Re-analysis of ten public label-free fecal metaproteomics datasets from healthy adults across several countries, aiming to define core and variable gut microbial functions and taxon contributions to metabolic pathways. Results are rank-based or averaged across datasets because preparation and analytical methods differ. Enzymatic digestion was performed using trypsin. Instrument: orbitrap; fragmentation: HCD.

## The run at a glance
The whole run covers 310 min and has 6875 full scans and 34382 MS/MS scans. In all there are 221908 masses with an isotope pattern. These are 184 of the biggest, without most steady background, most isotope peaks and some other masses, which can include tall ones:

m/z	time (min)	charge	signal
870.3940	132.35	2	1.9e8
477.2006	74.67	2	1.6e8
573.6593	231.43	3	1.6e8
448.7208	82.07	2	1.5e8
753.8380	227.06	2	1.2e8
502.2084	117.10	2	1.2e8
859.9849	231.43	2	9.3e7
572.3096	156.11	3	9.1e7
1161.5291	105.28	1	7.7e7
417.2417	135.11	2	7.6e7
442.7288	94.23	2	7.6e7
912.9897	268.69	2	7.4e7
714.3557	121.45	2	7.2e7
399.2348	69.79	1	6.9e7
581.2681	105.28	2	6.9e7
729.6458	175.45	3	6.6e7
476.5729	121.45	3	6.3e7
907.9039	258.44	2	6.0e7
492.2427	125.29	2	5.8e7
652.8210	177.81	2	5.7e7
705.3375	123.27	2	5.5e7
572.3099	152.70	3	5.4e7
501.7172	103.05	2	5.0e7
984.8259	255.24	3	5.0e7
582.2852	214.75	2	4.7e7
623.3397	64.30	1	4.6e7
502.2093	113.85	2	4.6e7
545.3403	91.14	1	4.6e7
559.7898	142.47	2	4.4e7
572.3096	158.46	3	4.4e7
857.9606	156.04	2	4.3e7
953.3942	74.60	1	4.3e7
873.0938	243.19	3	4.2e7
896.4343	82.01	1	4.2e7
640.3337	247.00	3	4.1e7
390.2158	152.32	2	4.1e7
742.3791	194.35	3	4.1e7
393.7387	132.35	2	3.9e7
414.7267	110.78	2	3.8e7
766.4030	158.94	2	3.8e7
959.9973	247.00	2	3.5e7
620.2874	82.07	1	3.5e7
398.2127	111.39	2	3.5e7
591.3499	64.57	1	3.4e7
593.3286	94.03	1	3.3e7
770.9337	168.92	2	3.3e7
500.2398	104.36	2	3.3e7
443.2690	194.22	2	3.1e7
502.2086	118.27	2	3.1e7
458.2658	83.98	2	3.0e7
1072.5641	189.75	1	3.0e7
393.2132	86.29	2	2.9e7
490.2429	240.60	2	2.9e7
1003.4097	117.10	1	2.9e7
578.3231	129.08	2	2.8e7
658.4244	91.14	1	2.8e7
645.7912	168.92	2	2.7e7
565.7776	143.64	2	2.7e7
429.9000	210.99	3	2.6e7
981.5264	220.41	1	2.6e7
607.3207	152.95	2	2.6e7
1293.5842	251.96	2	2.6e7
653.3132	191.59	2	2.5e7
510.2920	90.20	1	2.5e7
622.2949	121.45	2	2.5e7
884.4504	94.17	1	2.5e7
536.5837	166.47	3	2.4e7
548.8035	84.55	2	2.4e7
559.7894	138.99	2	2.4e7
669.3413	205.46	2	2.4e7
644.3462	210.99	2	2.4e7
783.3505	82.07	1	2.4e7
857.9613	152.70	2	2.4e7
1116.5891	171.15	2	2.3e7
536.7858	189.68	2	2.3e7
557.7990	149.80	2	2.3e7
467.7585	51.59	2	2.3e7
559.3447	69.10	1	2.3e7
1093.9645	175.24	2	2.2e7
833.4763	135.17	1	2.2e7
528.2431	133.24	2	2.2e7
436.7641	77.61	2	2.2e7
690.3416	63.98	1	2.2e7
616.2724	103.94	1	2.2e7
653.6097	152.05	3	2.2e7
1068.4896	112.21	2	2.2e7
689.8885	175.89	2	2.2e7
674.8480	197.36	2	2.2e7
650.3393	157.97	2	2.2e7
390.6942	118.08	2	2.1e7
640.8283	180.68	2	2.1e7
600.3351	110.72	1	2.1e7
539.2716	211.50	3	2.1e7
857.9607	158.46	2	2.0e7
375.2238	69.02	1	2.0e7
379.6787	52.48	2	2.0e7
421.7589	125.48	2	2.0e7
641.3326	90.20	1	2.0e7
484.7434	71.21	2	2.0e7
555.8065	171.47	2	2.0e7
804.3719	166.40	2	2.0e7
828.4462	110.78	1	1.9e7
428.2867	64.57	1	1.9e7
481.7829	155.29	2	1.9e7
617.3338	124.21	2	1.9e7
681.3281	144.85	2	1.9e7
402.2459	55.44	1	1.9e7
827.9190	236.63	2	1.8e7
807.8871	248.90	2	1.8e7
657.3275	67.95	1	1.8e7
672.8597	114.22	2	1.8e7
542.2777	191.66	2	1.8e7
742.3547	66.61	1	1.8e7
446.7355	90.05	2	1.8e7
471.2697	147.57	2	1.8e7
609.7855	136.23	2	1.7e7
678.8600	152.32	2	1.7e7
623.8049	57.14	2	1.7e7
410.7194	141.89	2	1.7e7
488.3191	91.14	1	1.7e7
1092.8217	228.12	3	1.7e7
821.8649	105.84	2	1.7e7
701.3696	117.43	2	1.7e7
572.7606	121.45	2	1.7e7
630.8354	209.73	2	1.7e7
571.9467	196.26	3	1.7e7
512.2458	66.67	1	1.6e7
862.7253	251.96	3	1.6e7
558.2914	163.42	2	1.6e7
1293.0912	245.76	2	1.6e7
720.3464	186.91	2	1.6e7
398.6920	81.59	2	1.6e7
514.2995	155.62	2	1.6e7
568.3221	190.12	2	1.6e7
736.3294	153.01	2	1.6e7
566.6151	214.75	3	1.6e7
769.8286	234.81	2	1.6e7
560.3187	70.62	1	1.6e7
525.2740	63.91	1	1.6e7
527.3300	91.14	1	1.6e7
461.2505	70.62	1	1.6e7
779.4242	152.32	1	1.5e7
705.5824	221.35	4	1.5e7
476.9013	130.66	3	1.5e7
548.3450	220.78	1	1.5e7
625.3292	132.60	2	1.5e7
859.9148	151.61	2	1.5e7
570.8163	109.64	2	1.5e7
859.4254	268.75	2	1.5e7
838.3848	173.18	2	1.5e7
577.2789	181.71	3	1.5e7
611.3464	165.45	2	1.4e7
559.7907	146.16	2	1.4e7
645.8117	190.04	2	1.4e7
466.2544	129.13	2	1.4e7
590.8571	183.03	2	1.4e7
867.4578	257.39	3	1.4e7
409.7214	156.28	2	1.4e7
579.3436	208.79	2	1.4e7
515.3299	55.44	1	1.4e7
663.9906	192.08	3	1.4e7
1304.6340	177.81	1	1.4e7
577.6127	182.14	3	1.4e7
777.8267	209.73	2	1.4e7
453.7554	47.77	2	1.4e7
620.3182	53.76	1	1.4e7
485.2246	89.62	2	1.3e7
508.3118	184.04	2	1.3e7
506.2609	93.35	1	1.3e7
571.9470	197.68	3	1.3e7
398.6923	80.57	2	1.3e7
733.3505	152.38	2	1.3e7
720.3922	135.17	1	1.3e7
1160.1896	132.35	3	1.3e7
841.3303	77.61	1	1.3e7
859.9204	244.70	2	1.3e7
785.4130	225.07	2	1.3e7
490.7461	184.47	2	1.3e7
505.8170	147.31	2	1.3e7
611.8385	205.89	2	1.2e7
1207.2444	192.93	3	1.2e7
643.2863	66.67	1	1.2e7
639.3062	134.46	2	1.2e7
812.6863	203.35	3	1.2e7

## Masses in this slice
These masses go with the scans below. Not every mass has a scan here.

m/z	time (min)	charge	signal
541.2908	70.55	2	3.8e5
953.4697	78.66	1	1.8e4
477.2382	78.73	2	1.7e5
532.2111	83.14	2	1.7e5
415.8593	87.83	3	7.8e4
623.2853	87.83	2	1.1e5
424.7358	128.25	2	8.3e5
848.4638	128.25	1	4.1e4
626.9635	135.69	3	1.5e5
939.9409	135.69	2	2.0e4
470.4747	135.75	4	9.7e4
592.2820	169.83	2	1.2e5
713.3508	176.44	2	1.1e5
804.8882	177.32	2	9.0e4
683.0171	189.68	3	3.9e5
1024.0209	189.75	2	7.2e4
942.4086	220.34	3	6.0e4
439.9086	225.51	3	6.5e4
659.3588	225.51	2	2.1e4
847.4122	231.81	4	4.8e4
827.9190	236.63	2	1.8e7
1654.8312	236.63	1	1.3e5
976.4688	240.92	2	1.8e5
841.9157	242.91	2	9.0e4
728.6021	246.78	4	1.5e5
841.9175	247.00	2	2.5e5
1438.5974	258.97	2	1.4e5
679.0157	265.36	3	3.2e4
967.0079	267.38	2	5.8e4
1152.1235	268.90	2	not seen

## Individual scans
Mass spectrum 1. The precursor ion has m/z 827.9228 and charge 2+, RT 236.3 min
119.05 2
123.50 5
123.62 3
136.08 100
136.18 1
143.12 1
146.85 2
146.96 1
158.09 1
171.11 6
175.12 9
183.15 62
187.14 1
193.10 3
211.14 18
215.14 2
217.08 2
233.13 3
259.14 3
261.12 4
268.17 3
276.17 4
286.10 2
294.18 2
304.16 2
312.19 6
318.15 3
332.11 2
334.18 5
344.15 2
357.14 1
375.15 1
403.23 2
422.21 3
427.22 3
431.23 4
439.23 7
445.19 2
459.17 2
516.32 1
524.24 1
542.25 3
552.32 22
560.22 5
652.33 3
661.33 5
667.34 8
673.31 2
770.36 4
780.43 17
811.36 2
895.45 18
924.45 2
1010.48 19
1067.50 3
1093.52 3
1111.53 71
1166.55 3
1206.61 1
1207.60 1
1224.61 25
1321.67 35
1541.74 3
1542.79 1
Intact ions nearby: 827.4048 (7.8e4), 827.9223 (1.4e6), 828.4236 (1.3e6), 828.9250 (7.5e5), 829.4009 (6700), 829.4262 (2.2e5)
Possible identities:
#1 LGYPITDDLDIYTR [99%]
Fragment matches:
136.08: imm. Y
143.12: a2
158.09: y1-17
171.11: b2
175.12: y1
183.15: internal-PI-28
187.14: internal-IT-28
211.14: internal-PI
215.14: internal-IT
217.08: internal-TD
233.13: internal-YP-28
259.14: y2-17
261.12: internal-YP
276.17: y2
294.18: internal-PIT-18
312.19: internal-PIT
318.15: internal-GYP
332.11: internal-TDD
334.18: b3
344.15: internal-DDL
403.23: a4
422.21: y3-17
427.22: internal-PITD
431.23: b4
439.23: y3
445.19: internal-ITDD
459.17: internal-DDLD
542.25: internal-PITDD
552.32: y4
652.33: y11-18^2+
661.33: y11^2+
667.34: y5
780.43: y6
895.45: y7
1010.48: y8
1093.52: y9-18
1111.53: y9
1206.61: y10-18
1224.61: y10
1321.67: y11
1541.74: y13

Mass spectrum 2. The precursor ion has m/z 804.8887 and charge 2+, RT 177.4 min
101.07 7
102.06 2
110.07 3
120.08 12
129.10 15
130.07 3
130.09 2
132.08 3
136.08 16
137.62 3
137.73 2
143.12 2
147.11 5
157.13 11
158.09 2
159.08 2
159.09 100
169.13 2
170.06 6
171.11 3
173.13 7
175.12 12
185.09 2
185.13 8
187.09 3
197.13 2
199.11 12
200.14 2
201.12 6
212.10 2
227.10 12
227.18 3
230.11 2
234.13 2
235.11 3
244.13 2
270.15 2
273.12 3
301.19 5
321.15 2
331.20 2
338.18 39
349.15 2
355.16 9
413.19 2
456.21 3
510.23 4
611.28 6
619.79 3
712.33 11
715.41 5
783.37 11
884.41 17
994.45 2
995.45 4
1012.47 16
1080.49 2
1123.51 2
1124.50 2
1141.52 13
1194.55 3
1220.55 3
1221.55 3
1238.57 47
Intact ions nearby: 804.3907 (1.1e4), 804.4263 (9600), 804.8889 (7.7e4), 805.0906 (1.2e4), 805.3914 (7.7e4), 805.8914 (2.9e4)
Possible identities:
#1 ALWPEQTATTGDYR [99%]
Fragment matches:
101.07: imm. Q
102.06: imm. E
136.08: imm. Y
157.13: a2
158.09: y1-17
159.08: internal-TG
159.09: imm. W
175.12: y1
185.13: b2
199.11: internal-PE-28
212.10: internal-QT-18
227.10: internal-PE
230.11: internal-QT
321.15: y2-17
338.18: y2
355.16: internal-PEQ
413.19: internal-WPE
456.21: internal-PEQT
510.23: y4
611.28: y5
619.79: y11^2+
712.33: y6
783.37: y7
884.41: y8
994.45: y9-18
995.45: y9-17
1012.47: y9
1123.51: y10-18
1124.50: y10-18 isotope
1141.52: y10
1220.55: y11-18
1221.55: y11-17
1238.57: y11

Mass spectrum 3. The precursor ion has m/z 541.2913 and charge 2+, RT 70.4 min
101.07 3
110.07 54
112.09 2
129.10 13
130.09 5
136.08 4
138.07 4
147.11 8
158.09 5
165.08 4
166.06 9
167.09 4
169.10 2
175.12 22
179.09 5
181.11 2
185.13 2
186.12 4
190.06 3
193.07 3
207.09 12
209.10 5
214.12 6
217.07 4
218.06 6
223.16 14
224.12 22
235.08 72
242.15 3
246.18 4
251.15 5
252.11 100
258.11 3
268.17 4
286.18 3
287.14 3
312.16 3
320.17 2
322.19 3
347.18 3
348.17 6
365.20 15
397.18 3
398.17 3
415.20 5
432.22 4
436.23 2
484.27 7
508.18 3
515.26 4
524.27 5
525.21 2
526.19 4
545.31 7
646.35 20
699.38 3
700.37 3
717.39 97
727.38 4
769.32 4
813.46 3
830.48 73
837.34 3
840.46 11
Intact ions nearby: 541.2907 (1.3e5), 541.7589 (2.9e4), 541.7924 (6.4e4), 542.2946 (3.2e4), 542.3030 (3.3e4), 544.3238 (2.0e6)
Possible identities:
#1 NHIATLQER [99%]
Fragment matches:
101.07: imm. Q
110.07: imm. H
112.09: imm. R-17
158.09: y1-17
175.12: y1
185.13: internal-IA
223.16: internal-HI-28
224.12: a2
235.08: b2-17
242.15: internal-LQ
251.15: internal-HI
252.11: b2
258.11: internal-QE
268.17: internal-IAT-18
286.18: internal-IAT
287.14: y2-17
322.19: internal-HIA
347.18: b3-18
348.17: b3-17
365.20: b3
415.20: y3-17
432.22: y3
436.23: b4
484.27: y8^2+
545.31: y4
646.35: y5
699.38: y6-18
700.37: y6-17
717.39: y6
813.46: y7-17
830.48: y7

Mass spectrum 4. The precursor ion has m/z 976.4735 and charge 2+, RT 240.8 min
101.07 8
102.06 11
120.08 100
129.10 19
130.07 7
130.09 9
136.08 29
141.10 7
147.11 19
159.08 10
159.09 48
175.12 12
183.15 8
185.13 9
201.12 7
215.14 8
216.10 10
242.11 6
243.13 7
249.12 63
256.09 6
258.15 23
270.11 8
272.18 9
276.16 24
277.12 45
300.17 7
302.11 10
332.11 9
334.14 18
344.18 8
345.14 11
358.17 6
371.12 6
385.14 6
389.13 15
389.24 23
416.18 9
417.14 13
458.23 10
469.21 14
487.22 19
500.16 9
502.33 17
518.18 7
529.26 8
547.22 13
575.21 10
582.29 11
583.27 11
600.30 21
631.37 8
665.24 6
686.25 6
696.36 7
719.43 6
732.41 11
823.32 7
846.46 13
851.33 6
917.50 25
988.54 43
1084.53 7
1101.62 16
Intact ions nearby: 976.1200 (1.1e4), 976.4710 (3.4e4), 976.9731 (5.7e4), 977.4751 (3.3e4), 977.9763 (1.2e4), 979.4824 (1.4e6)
Possible identities:
#1 FEGTDDWIAANTELIEK [99%]
Fragment matches:
102.06: imm. E
120.08: imm. F
129.10: y1-18
130.09: y1-17
147.11: y1
159.08: internal-GT
159.09: imm. W
185.13: internal-IA
215.14: internal-EL-28
216.10: internal-NT
243.13: internal-EL
249.12: a2
258.15: y2-18
272.18: internal-WI-28
276.16: y2
277.12: b2
300.17: internal-WI
302.11: internal-DW
332.11: internal-TDD
334.14: b3
344.18: internal-TEL
345.14: internal-NTE
358.17: internal-AANT
389.13: internal-GTDD
389.24: y3
416.18: internal-ANTE
417.14: internal-DDW
458.23: internal-NTEL
502.33: y4
631.37: y5
665.24: b6
732.41: y6
823.32: a7
846.46: y7
851.33: b7
917.50: y8
988.54: y9
1101.62: y10

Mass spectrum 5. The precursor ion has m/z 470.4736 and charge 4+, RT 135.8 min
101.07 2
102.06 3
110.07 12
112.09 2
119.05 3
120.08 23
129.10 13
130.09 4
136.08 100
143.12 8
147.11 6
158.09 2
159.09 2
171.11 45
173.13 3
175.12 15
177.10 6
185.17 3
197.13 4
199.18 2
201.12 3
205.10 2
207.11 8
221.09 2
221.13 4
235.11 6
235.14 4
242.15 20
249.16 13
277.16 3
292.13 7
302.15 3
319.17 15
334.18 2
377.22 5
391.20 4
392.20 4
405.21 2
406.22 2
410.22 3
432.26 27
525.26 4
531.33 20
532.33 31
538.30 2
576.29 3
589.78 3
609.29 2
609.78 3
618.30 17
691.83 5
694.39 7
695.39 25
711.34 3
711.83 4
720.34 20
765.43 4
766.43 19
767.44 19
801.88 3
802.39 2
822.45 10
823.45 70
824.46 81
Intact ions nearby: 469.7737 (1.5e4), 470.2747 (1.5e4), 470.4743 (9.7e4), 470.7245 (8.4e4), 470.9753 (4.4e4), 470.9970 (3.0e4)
Possible identities:
#1 YLYGFGETEHTSYRR [99%]
Fragment matches:
102.06: imm. E
110.07: imm. H
112.09: imm. R-17
120.08: imm. F
136.08: imm. Y
158.09: y1-17
175.12: y1
249.16: a2
277.16: b2
334.18: internal-LYG
410.22: y6^2+
525.26: y8^2+
589.78: y9^2+
609.29: y10-18^2+
609.78: y10-17^2+
618.30: y10^2+
691.83: y11^2+
711.34: y12-18^2+
711.83: y12-17^2+
720.34: y12^2+
801.88: y13^2+

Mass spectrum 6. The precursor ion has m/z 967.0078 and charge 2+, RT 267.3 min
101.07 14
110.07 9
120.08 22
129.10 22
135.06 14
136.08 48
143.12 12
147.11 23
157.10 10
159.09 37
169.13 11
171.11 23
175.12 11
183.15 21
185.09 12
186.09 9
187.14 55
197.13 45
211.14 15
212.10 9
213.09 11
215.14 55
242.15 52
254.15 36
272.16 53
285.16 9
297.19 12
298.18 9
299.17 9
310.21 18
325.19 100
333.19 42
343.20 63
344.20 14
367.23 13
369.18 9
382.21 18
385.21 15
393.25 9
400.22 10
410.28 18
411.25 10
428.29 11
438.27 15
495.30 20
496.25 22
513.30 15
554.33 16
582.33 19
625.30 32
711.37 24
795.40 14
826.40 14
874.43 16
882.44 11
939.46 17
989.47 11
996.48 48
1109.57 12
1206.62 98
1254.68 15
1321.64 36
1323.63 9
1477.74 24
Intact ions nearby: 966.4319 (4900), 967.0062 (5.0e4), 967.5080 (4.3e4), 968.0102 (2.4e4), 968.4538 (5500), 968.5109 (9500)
Possible identities:
#1 AGLTLGVDPLGGSGIEYWK [99%]
Fragment matches:
101.07: a2
129.10: y1-18
136.08: imm. Y
143.12: internal-GL-28
147.11: y1
157.10: internal-GV
159.09: imm. W
171.11: internal-GL
183.15: internal-PL-28
185.09: internal-DP-28
187.14: internal-LT-28
197.13: internal-LT-18
211.14: internal-PL
213.09: internal-DP
215.14: internal-LT
242.15: b3
254.15: internal-GLT-18
272.16: internal-GLT
325.19: b4-18
333.19: y2
343.20: b4
369.18: internal-GVDP
385.21: internal-LGVD
438.27: b5-18
495.30: b6-18
496.25: y3
513.30: b6
625.30: y4
795.40: y6
882.44: y7
939.46: y8
996.48: y9
1109.57: y10
1206.62: y11
1321.64: y12
1477.74: y14

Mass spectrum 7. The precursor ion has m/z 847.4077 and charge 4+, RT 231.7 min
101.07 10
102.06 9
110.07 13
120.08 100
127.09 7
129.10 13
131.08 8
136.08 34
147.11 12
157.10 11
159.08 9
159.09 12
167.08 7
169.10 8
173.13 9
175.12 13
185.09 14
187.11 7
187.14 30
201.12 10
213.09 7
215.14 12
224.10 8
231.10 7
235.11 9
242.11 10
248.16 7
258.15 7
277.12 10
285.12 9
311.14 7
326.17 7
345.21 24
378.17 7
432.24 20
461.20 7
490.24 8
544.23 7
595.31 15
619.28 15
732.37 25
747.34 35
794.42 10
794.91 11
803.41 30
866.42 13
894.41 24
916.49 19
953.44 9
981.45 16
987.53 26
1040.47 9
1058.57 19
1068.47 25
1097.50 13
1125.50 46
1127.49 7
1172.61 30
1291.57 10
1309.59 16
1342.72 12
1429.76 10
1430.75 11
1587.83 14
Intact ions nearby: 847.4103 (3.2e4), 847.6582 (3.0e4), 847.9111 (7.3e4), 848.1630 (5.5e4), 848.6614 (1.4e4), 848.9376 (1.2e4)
Possible identities:
#1 FRGEEQFSSGPSFETISASGLNAALAHYSPTK [90%]
Fragment matches:
101.07: imm. Q
102.06: imm. E
110.07: imm. H
120.08: imm. F
129.10: y1-18
131.08: internal-SA-28
136.08: imm. Y
147.11: y1
157.10: internal-PS-28
159.08: internal-SA
167.08: internal-PS-18
173.13: internal-IS-28
185.09: internal-PS
187.14: internal-TI-28
201.12: internal-IS
213.09: internal-ET-18
215.14: internal-TI
224.10: internal-SGP-18
231.10: internal-ET
235.11: internal-FS
242.11: internal-SGP
248.16: y2
258.15: internal-SGL
277.12: internal-FE
345.21: y3
378.17: internal-FET
432.24: y4
461.20: internal-PSFE
490.24: b4
595.31: y5
619.28: b5
732.37: y6
747.34: b6
794.42: y16^2+
803.41: y7
866.42: a7
894.41: b7
916.49: y8
981.45: b8
987.53: y9
1058.57: y10
1068.47: b9
1097.50: a10
1125.50: b10
1172.61: y11
1291.57: b12-18
1309.59: b12
1342.72: y13
1429.76: y14
1587.83: y16

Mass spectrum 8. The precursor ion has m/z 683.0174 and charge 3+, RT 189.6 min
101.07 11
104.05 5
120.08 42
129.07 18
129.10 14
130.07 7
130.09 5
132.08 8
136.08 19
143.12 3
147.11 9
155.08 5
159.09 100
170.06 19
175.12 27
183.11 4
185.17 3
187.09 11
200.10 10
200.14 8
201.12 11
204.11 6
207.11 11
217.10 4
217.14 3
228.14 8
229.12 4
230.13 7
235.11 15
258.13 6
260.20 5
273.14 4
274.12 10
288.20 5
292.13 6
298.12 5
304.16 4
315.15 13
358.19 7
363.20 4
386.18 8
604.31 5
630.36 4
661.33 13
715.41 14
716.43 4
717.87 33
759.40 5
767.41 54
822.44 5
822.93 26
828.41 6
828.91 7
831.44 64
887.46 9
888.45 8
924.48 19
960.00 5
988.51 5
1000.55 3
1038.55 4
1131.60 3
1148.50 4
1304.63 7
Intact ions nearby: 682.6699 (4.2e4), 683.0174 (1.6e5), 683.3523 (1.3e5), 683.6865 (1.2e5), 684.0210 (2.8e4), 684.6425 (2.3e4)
Possible identities:
#1 AGAWQVINYREENLVER [99%]
Fragment matches:
101.07: a2
129.07: b2
136.08: imm. Y
159.09: imm. W
175.12: y1
200.10: b3
200.14: internal-QV-28
201.12: internal-VE-28
228.14: internal-QV
229.12: internal-VE
230.13: internal-AW-28
258.13: internal-AW
304.16: y2
315.15: internal-WQ
358.19: a4
386.18: b4
604.31: y9^2+
630.36: y5
661.33: y10^2+
717.87: y11^2+
759.40: y6
767.41: y12^2+
822.44: b8-18
822.93: y13-17^2+
831.44: y13^2+
888.45: y7
924.48: y14^2+
960.00: y15^2+
988.51: y16^2+
1304.63: y10-17

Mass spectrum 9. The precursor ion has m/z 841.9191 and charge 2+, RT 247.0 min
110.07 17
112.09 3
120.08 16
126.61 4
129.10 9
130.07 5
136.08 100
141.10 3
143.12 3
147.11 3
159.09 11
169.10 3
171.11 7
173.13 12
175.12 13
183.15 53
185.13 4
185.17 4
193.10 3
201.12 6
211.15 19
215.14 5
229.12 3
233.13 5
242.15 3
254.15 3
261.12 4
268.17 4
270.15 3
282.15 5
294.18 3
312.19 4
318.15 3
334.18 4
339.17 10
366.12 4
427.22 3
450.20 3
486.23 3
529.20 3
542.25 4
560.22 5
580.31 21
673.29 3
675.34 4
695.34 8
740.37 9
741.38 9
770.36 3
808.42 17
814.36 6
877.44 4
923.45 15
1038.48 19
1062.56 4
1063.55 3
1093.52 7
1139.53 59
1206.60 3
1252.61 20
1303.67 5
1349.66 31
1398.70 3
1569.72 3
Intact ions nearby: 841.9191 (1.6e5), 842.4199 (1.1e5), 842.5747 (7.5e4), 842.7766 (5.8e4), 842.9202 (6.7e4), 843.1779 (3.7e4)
Relative to scan 1, this peptide measures about 27.99 Da heavier. The peaks in common include scan 1's b2, b3 and y1. Shifted by that mass: that scan's y4 to 580.31, y5 to 695.34, y6 to 808.42, y7 to 923.45, y8 to 1038.48.
Possible identities:
#1 LGYPITDDLDIYT[Formyl]R [85%]
#2 something else [15%]
Fragment matches:
112.09: imm. R-17
136.08: imm. Y
143.12: a2
171.11: b2
175.12: y1
183.15: internal-PI-28
201.12: internal-DL-28
211.15: internal-PI
215.14: internal-IT
229.12: internal-DL
233.13: internal-YP-28
261.12: internal-YP
294.18: internal-PIT-18
312.19: internal-PIT
318.15: internal-GYP
334.18: b3
427.22: internal-PITD
450.20: y3-17
542.25: internal-PITDD
580.31: y4
675.34: y11^2+
695.34: y5
808.42: y6
923.45: y7
1038.48: y8
1139.53: y9
1252.61: y10
1349.66: y11

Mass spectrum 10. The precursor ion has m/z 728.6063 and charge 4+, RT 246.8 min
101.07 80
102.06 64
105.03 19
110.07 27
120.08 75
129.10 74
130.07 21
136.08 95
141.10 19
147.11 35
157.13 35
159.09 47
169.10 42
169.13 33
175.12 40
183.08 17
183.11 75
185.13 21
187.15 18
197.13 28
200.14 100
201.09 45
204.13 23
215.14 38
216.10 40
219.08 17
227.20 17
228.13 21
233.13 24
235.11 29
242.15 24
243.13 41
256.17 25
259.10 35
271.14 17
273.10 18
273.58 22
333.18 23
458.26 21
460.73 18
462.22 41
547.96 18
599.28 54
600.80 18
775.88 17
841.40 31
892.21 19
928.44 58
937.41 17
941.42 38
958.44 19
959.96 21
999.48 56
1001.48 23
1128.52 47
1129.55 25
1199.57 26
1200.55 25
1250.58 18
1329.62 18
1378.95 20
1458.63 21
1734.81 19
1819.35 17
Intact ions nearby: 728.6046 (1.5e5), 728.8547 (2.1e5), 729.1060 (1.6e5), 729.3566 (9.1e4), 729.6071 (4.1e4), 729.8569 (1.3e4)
Possible identities:
#1 QVEQEKSELQAALEEAEASLEHEEGK [45%]
#2 QVEQEKSEIQAALEEAEASLEHEEGK [45%]
Mass alone cannot separate the I and L versions.
Fragment matches (first sequence):
101.07: a1
102.06: imm. E
110.07: imm. H
129.10: y1-18
147.11: y1
200.14: a2
204.13: y2
228.13: b2
256.17: internal-AAL
333.18: y3
458.26: internal-KSEL
462.22: y4
599.28: y5
841.40: y7
928.44: y8
941.42: b8-17
958.44: b8
999.48: y9
1128.52: y10
1199.57: b10

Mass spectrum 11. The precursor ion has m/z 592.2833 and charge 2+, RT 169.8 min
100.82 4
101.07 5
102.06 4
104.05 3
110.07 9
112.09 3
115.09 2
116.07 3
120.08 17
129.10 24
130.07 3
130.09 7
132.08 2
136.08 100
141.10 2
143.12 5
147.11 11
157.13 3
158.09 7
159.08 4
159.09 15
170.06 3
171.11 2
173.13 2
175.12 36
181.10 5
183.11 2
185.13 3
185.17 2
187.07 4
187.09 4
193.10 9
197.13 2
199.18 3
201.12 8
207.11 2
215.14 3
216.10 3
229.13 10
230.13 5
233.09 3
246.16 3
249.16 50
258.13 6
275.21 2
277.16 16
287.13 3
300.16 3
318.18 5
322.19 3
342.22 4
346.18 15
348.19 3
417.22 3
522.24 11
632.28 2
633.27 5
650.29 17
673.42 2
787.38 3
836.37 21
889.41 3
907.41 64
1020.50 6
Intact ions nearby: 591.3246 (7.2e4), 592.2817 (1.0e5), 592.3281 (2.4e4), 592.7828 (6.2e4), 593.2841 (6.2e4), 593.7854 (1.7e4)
Possible identities:
#1 YIAWQSMER [99%]
Fragment matches:
101.07: imm. Q
102.06: imm. E
104.05: imm. M
112.09: imm. R-17
136.08: imm. Y
157.13: internal-IA-28
158.09: y1-17
159.09: imm. W
175.12: y1
185.13: internal-IA
216.10: internal-QS
230.13: internal-AW-28
249.16: a2
258.13: internal-AW
277.16: b2
287.13: y2-17
348.19: b3
522.24: y4
632.28: y5-18
633.27: y5-17
650.29: y5
836.37: y6
907.41: y7
1020.50: y8

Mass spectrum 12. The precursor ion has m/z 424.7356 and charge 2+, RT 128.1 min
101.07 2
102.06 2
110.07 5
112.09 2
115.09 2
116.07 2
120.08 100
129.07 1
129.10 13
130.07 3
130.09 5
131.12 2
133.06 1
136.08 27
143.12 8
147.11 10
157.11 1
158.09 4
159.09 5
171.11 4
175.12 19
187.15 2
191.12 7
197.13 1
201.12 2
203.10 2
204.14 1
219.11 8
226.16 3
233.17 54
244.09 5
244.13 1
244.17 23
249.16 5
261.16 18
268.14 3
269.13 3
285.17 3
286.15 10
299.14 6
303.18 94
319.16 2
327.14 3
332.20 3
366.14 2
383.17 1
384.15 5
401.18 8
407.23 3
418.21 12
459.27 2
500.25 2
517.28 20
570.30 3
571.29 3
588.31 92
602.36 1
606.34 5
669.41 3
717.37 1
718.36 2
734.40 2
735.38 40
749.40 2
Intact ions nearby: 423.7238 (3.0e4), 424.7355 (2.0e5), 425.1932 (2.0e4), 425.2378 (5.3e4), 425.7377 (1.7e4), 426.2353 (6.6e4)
Possible identities:
#1 LFAVDQR [99%]
Fragment matches:
101.07: imm. Q
112.09: imm. R-17
120.08: imm. F
143.12: internal-AV-28
157.11: y1-18
158.09: y1-17
171.11: internal-AV
175.12: y1
191.12: internal-FA-28
219.11: internal-FA
233.17: a2
244.09: internal-DQ
261.16: b2
285.17: y2-18
286.15: y2-17
303.18: y2
332.20: b3
401.18: y3-17
418.21: y3
500.25: y4-17
517.28: y4
570.30: y5-18
571.29: y5-17
588.31: y5
717.37: y6-18
718.36: y6-17
735.38: y6

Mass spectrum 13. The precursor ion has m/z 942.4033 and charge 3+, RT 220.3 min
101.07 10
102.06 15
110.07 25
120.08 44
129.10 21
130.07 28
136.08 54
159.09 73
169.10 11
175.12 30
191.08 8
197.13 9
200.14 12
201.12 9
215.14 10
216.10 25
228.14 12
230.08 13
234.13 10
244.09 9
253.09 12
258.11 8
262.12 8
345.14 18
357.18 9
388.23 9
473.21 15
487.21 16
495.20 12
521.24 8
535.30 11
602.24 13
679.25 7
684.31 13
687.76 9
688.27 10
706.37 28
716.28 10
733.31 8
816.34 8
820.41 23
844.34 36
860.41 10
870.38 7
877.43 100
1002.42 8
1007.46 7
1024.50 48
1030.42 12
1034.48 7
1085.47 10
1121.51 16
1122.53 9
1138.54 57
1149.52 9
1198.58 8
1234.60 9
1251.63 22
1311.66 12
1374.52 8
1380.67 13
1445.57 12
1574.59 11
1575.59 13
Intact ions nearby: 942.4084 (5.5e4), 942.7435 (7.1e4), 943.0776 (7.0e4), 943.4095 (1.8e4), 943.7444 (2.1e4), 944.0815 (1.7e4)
Possible identities:
#1 YWHDGGQWNDDAELNFGNGNFNVR [99%]
Fragment matches:
101.07: imm. Q
102.06: imm. E
110.07: imm. H
120.08: imm. F
136.08: imm. Y
159.09: imm. W
175.12: y1
200.14: internal-LN-28
228.14: internal-LN
230.08: internal-ND
234.13: internal-NF-28
253.09: internal-HD
262.12: internal-NF
357.18: internal-ELN
388.23: y3
487.21: b3
535.30: y4
602.24: b4
679.25: b11-17^2+
687.76: b11^2+
706.37: y6
716.28: b6
816.34: a7
820.41: y7
844.34: b7
860.41: y8-17
877.43: y8
1002.42: a8
1007.46: y9-17
1024.50: y9
1030.42: b8
1121.51: y10-17
1138.54: y10
1234.60: y11-17
1251.63: y11
1374.52: b11
1380.67: y12
1445.57: b12
1574.59: b13
1575.59: b13 isotope

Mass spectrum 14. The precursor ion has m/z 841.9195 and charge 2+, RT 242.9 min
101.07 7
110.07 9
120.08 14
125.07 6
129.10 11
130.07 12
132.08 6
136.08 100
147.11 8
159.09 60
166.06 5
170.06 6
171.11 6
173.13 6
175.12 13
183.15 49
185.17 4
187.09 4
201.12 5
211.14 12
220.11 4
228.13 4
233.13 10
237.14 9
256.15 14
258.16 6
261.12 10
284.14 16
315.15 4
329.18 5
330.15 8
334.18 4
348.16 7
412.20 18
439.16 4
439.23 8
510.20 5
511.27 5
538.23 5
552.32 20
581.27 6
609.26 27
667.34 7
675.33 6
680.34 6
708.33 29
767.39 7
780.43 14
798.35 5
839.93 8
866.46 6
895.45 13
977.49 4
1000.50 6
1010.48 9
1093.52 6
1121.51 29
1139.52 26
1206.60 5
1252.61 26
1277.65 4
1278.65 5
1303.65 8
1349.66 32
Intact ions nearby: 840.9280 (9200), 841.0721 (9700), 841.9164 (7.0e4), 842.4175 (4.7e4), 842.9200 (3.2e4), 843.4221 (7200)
The same precursor as scan 9, but 4 min earlier. A modification may sit on another residue here, which would move the fragments between the two sites. Shared peaks include that scan's b2, b3, y1, y9, y10, y11 and y11^2+.
Possible identities:
#1 LGYPIT[Formyl]DDLDIYTR [90%]
Fragment matches:
136.08: imm. Y
171.11: b2
175.12: y1
334.18: b3
439.23: y3
552.32: y4
667.34: y5
675.33: y11^2+
780.43: y6
895.45: y7
1010.48: y8
1121.51: y9-18
1139.52: y9
1252.61: y10
1349.66: y11

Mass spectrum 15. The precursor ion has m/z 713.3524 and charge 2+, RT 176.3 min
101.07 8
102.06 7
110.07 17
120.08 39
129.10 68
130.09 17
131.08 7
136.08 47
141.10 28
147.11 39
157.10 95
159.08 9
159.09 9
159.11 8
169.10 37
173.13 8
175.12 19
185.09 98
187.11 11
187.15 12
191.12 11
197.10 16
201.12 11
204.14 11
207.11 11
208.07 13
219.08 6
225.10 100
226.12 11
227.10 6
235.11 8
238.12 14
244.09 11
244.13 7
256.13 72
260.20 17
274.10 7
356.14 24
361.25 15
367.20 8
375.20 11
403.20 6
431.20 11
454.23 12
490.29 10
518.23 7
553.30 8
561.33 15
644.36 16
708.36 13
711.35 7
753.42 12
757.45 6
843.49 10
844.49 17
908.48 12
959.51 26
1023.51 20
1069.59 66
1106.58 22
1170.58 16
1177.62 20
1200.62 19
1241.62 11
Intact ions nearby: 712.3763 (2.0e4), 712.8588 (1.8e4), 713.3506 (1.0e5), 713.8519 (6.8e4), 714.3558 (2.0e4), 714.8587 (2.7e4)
Possible identities:
#1 SPAFDSIM[Oxidation]AETLK [99%]
Fragment matches:
102.06: imm. E
120.08: imm. F
129.10: y1-18
130.09: y1-17
147.11: y1
157.10: a2
185.09: b2
238.12: b3-18
256.13: b3
260.20: y2
361.25: y3
375.20: a4
403.20: b4
431.20: internal-PAFD
490.29: y4
518.23: b5
561.33: y5
644.36: y6-64
708.36: y6
757.45: y7-64
844.49: y8-64
908.48: y8
959.51: y9-64
1023.51: y9
1106.58: y10-64
1170.58: y10
1177.62: y11-64
1241.62: y11

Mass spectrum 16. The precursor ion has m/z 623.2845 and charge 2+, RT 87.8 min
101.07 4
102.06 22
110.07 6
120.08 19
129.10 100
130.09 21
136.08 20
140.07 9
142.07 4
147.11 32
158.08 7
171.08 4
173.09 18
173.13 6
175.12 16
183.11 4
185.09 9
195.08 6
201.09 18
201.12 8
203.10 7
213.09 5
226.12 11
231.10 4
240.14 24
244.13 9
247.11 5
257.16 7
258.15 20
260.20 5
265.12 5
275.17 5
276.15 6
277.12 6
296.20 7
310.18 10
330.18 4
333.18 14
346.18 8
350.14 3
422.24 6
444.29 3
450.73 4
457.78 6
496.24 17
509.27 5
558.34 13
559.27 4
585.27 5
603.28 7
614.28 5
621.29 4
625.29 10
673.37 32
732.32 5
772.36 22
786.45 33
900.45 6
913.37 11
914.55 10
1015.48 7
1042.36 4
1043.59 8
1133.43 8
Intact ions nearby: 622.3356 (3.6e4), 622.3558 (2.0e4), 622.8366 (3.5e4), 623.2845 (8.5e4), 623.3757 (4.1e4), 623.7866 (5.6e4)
Possible identities:
#1 ETDKFEYGEK [99%]
Fragment matches:
102.06: a1
120.08: imm. F
129.10: y1-18
130.09: y1-17
136.08: imm. Y
147.11: y1
203.10: a2
213.09: b2-18
231.10: b2
258.15: y2-18
333.18: y3
350.14: internal-EYG
450.73: y7^2+
496.24: y4
603.28: b5-18
614.28: precursor-18^2+
621.29: b5
625.29: y5
732.32: b6-18
772.36: y6
900.45: y7
1015.48: y8

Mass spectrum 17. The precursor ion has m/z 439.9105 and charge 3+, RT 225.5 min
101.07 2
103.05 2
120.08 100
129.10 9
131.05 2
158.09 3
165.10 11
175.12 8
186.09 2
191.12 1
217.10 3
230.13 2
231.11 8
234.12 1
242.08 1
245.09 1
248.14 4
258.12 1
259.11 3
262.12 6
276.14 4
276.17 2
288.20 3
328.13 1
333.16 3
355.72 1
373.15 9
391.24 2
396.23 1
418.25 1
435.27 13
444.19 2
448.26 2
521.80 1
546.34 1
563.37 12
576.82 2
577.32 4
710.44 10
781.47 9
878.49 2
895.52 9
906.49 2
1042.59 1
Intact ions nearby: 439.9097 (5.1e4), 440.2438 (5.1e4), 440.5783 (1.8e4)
Possible identities:
#1 FQFNAFKFLR [99%]
Fragment matches:
101.07: imm. Q
120.08: imm. F
158.09: y1-17
175.12: y1
234.12: internal-FN-28
248.14: a2
258.12: b2-18
259.11: b2-17
262.12: internal-FN
276.14: b2
276.17: internal-FK
288.20: y2
333.16: internal-FNA
355.72: y5^2+
391.24: y6^2+
418.25: y3-17
435.27: y3
448.26: y7^2+
521.80: y8^2+
546.34: y4-17
563.37: y4
577.32: y9-17^2+
710.44: y5
781.47: y6
878.49: y7-17
895.52: y7
1042.59: y8

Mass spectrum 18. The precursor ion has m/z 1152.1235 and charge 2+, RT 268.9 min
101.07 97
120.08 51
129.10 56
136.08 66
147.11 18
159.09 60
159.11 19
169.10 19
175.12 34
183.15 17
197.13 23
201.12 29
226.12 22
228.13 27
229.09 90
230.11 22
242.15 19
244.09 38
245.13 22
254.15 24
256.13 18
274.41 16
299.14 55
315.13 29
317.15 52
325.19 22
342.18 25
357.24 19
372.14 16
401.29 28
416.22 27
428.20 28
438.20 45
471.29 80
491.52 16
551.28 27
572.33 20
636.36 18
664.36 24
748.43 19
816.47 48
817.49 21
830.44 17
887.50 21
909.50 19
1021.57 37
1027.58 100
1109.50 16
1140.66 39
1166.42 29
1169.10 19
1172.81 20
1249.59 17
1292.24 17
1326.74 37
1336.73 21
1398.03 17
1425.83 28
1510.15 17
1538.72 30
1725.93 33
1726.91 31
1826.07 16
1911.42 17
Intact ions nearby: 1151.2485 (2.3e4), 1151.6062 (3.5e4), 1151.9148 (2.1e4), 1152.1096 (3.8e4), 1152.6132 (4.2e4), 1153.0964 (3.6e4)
Possible identities: unknown

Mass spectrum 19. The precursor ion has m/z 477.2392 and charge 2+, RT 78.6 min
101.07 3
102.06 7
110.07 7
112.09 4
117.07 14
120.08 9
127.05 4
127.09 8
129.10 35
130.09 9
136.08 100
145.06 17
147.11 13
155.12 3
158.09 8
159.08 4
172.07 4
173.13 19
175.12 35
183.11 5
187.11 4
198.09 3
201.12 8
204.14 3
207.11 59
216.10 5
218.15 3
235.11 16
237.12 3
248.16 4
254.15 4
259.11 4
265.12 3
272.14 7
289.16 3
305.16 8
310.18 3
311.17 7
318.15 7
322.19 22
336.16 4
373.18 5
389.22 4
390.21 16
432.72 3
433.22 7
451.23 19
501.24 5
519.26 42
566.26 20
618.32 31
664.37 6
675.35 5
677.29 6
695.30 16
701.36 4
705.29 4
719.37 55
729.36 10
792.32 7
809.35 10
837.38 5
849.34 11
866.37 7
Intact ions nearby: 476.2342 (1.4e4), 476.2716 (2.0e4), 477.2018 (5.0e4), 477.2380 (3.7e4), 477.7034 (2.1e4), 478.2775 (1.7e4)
Possible identities:
#1 AYTVETNR [99%]
Fragment matches:
102.06: imm. E
112.09: imm. R-17
136.08: imm. Y
158.09: y1-17
173.13: internal-TV-28
175.12: y1
183.11: internal-TV-18
198.09: internal-TN-18
201.12: internal-TV
207.11: a2
216.10: internal-TN
235.11: b2
237.12: internal-YT-28
265.12: internal-YT
272.14: y2-17
289.16: y2
318.15: b3-18
336.16: b3
373.18: y3-17
390.21: y3
432.72: y7-18^2+
501.24: y4-18
519.26: y4
618.32: y5
701.36: y6-18
719.37: y6
Probable co-eluting peptide: SGNEDEFR (2+), giving b2 145.06, b3 259.11, y2 322.19, y3 451.23, y4 566.26, y5 695.30, y6 809.35, y7 866.37

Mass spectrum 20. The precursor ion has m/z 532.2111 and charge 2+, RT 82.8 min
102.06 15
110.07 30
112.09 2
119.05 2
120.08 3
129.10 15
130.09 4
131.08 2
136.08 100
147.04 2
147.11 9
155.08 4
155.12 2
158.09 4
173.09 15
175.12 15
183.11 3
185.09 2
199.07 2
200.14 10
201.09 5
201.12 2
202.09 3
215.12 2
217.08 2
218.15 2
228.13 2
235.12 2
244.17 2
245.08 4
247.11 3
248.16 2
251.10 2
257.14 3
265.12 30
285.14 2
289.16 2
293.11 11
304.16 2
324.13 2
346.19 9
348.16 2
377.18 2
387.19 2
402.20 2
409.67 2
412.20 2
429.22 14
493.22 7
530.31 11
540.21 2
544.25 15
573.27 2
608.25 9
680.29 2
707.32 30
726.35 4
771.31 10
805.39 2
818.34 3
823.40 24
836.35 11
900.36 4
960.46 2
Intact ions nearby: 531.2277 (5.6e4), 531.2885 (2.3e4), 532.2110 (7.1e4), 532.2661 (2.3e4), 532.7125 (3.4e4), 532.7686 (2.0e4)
Possible identities: unassigned

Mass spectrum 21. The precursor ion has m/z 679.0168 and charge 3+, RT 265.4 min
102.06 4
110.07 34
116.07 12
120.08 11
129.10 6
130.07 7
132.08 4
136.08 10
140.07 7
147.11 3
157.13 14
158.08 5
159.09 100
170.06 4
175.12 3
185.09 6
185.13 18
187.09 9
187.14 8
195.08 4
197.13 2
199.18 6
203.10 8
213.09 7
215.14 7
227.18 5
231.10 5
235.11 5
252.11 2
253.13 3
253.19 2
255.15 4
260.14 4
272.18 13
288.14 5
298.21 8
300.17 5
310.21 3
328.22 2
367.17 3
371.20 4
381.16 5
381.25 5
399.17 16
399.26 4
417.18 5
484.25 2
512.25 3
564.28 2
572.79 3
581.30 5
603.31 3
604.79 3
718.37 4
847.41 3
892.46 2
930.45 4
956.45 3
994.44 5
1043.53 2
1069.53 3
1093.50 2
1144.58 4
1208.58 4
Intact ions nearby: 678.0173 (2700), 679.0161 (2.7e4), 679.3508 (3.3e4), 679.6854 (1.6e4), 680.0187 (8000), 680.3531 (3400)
Possible identities:
#1 ETWLALLTIM[Oxidation]EHTLNHP [99%]
Fragment matches:
102.06: a1
110.07: imm. H
116.07: y1
157.13: internal-LA-28
159.09: imm. W
185.13: internal-LA
187.14: internal-LT-28
197.13: internal-LT-18
199.18: internal-LL-28
203.10: a2
213.09: b2-18
215.14: internal-LT
227.18: internal-LL
231.10: b2
252.11: internal-NH
253.13: y2
260.14: internal-TW-28
272.18: internal-WL-28
288.14: internal-TW
298.21: internal-LAL
300.17: internal-WL
310.21: internal-LLT-18
328.22: internal-LLT
367.17: y3
371.20: internal-WLA
399.17: b3-18
399.26: internal-ALLT
417.18: b3
512.25: b4-18
564.28: y5-17
572.79: y10-64^2+
581.30: y5
604.79: y10^2+
718.37: y6
847.41: y7
994.44: y8
1043.53: y9-64
1144.58: y10-64
1208.58: y10

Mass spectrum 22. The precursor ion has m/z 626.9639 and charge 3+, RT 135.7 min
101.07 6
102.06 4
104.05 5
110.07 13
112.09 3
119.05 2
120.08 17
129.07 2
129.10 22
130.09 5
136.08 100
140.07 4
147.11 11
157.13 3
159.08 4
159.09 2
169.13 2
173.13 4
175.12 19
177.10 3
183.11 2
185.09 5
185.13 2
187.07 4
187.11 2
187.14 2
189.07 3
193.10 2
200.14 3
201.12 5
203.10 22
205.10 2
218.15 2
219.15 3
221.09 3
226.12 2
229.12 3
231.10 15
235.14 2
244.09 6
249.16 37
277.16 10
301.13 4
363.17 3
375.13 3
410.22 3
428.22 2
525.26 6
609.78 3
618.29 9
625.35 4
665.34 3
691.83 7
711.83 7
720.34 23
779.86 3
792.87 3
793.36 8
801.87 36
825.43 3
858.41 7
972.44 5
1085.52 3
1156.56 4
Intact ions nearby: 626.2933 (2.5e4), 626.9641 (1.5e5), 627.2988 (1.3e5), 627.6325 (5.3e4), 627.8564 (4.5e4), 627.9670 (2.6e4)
The same neutral mass as scan 5, in a different charge state and at about the same time. Shared peaks include that scan's b2, y1, y6^2+, y8^2+, y10^2+, y11^2+, y12^2+ and y13^2+.
Possible identities:
#1 YLYGFGETEHTSYRR [99%]
Fragment matches:
102.06: imm. E
110.07: imm. H
112.09: imm. R-17
120.08: imm. F
136.08: imm. Y
159.08: internal-GE-28
175.12: y1
177.10: internal-GF-28
187.07: internal-GE
193.10: internal-YG-28
203.10: internal-ET-28
205.10: internal-GF
221.09: internal-YG
231.10: internal-ET
249.16: a2
277.16: b2
410.22: y6^2+
525.26: y8^2+
609.78: y10-17^2+
618.29: y10^2+
665.34: y5-17
691.83: y11^2+
711.83: y12-17^2+
720.34: y12^2+
792.87: y13-18^2+
793.36: y13-17^2+
801.87: y13^2+
858.41: y14^2+

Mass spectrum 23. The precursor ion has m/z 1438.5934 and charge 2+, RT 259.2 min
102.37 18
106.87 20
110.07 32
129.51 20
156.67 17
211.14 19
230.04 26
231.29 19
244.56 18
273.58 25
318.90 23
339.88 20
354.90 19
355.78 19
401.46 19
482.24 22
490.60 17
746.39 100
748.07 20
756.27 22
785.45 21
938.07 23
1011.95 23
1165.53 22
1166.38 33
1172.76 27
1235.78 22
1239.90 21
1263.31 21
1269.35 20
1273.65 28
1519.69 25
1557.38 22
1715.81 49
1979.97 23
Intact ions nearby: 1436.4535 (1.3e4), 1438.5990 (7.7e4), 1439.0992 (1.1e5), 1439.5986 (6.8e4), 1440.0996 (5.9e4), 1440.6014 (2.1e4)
Possible identities: unassigned

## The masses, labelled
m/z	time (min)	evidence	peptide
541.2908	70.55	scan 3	NHIATLQER
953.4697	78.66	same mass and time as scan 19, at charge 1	AYTVETNR
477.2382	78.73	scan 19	AYTVETNR
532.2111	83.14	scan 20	unknown
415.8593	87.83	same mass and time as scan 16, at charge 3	ETDKFEYGEK
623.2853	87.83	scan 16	ETDKFEYGEK
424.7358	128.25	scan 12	LFAVDQR
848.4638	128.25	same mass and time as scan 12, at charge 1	LFAVDQR
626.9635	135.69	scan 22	YLYGFGETEHTSYRR
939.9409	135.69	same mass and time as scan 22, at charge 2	YLYGFGETEHTSYRR
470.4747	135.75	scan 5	YLYGFGETEHTSYRR
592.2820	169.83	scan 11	YIAWQSMER
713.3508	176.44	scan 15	SPAFDSIM[Oxidation]AETLK
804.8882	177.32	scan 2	ALWPEQTATTGDYR
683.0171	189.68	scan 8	AGAWQVINYREENLVER
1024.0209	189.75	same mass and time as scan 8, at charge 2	AGAWQVINYREENLVER
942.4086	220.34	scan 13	YWHDGGQWNDDAELNFGNGNFNVR
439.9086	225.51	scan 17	FQFNAFKFLR
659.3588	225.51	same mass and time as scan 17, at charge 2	FQFNAFKFLR
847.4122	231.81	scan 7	FRGEEQFSSGPSFETISASGLNAALAHYSPTK
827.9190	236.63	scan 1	LGYPITDDLDIYTR
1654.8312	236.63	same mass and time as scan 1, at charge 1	LGYPITDDLDIYTR
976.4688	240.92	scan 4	FEGTDDWIAANTELIEK
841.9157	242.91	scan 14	LGYPIT[Formyl]DDLDIYTR
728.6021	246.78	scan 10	QVEQEKSELQAALEEAEASLEHEEGK (I or L uncertain)
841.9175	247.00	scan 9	LGYPITDDLDIYT[Formyl]R
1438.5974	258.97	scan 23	unknown
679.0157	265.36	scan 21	ETWLALLTIM[Oxidation]EHTLNHP
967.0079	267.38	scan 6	AGLTLGVDPLGGSGIEYWK
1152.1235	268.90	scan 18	unknown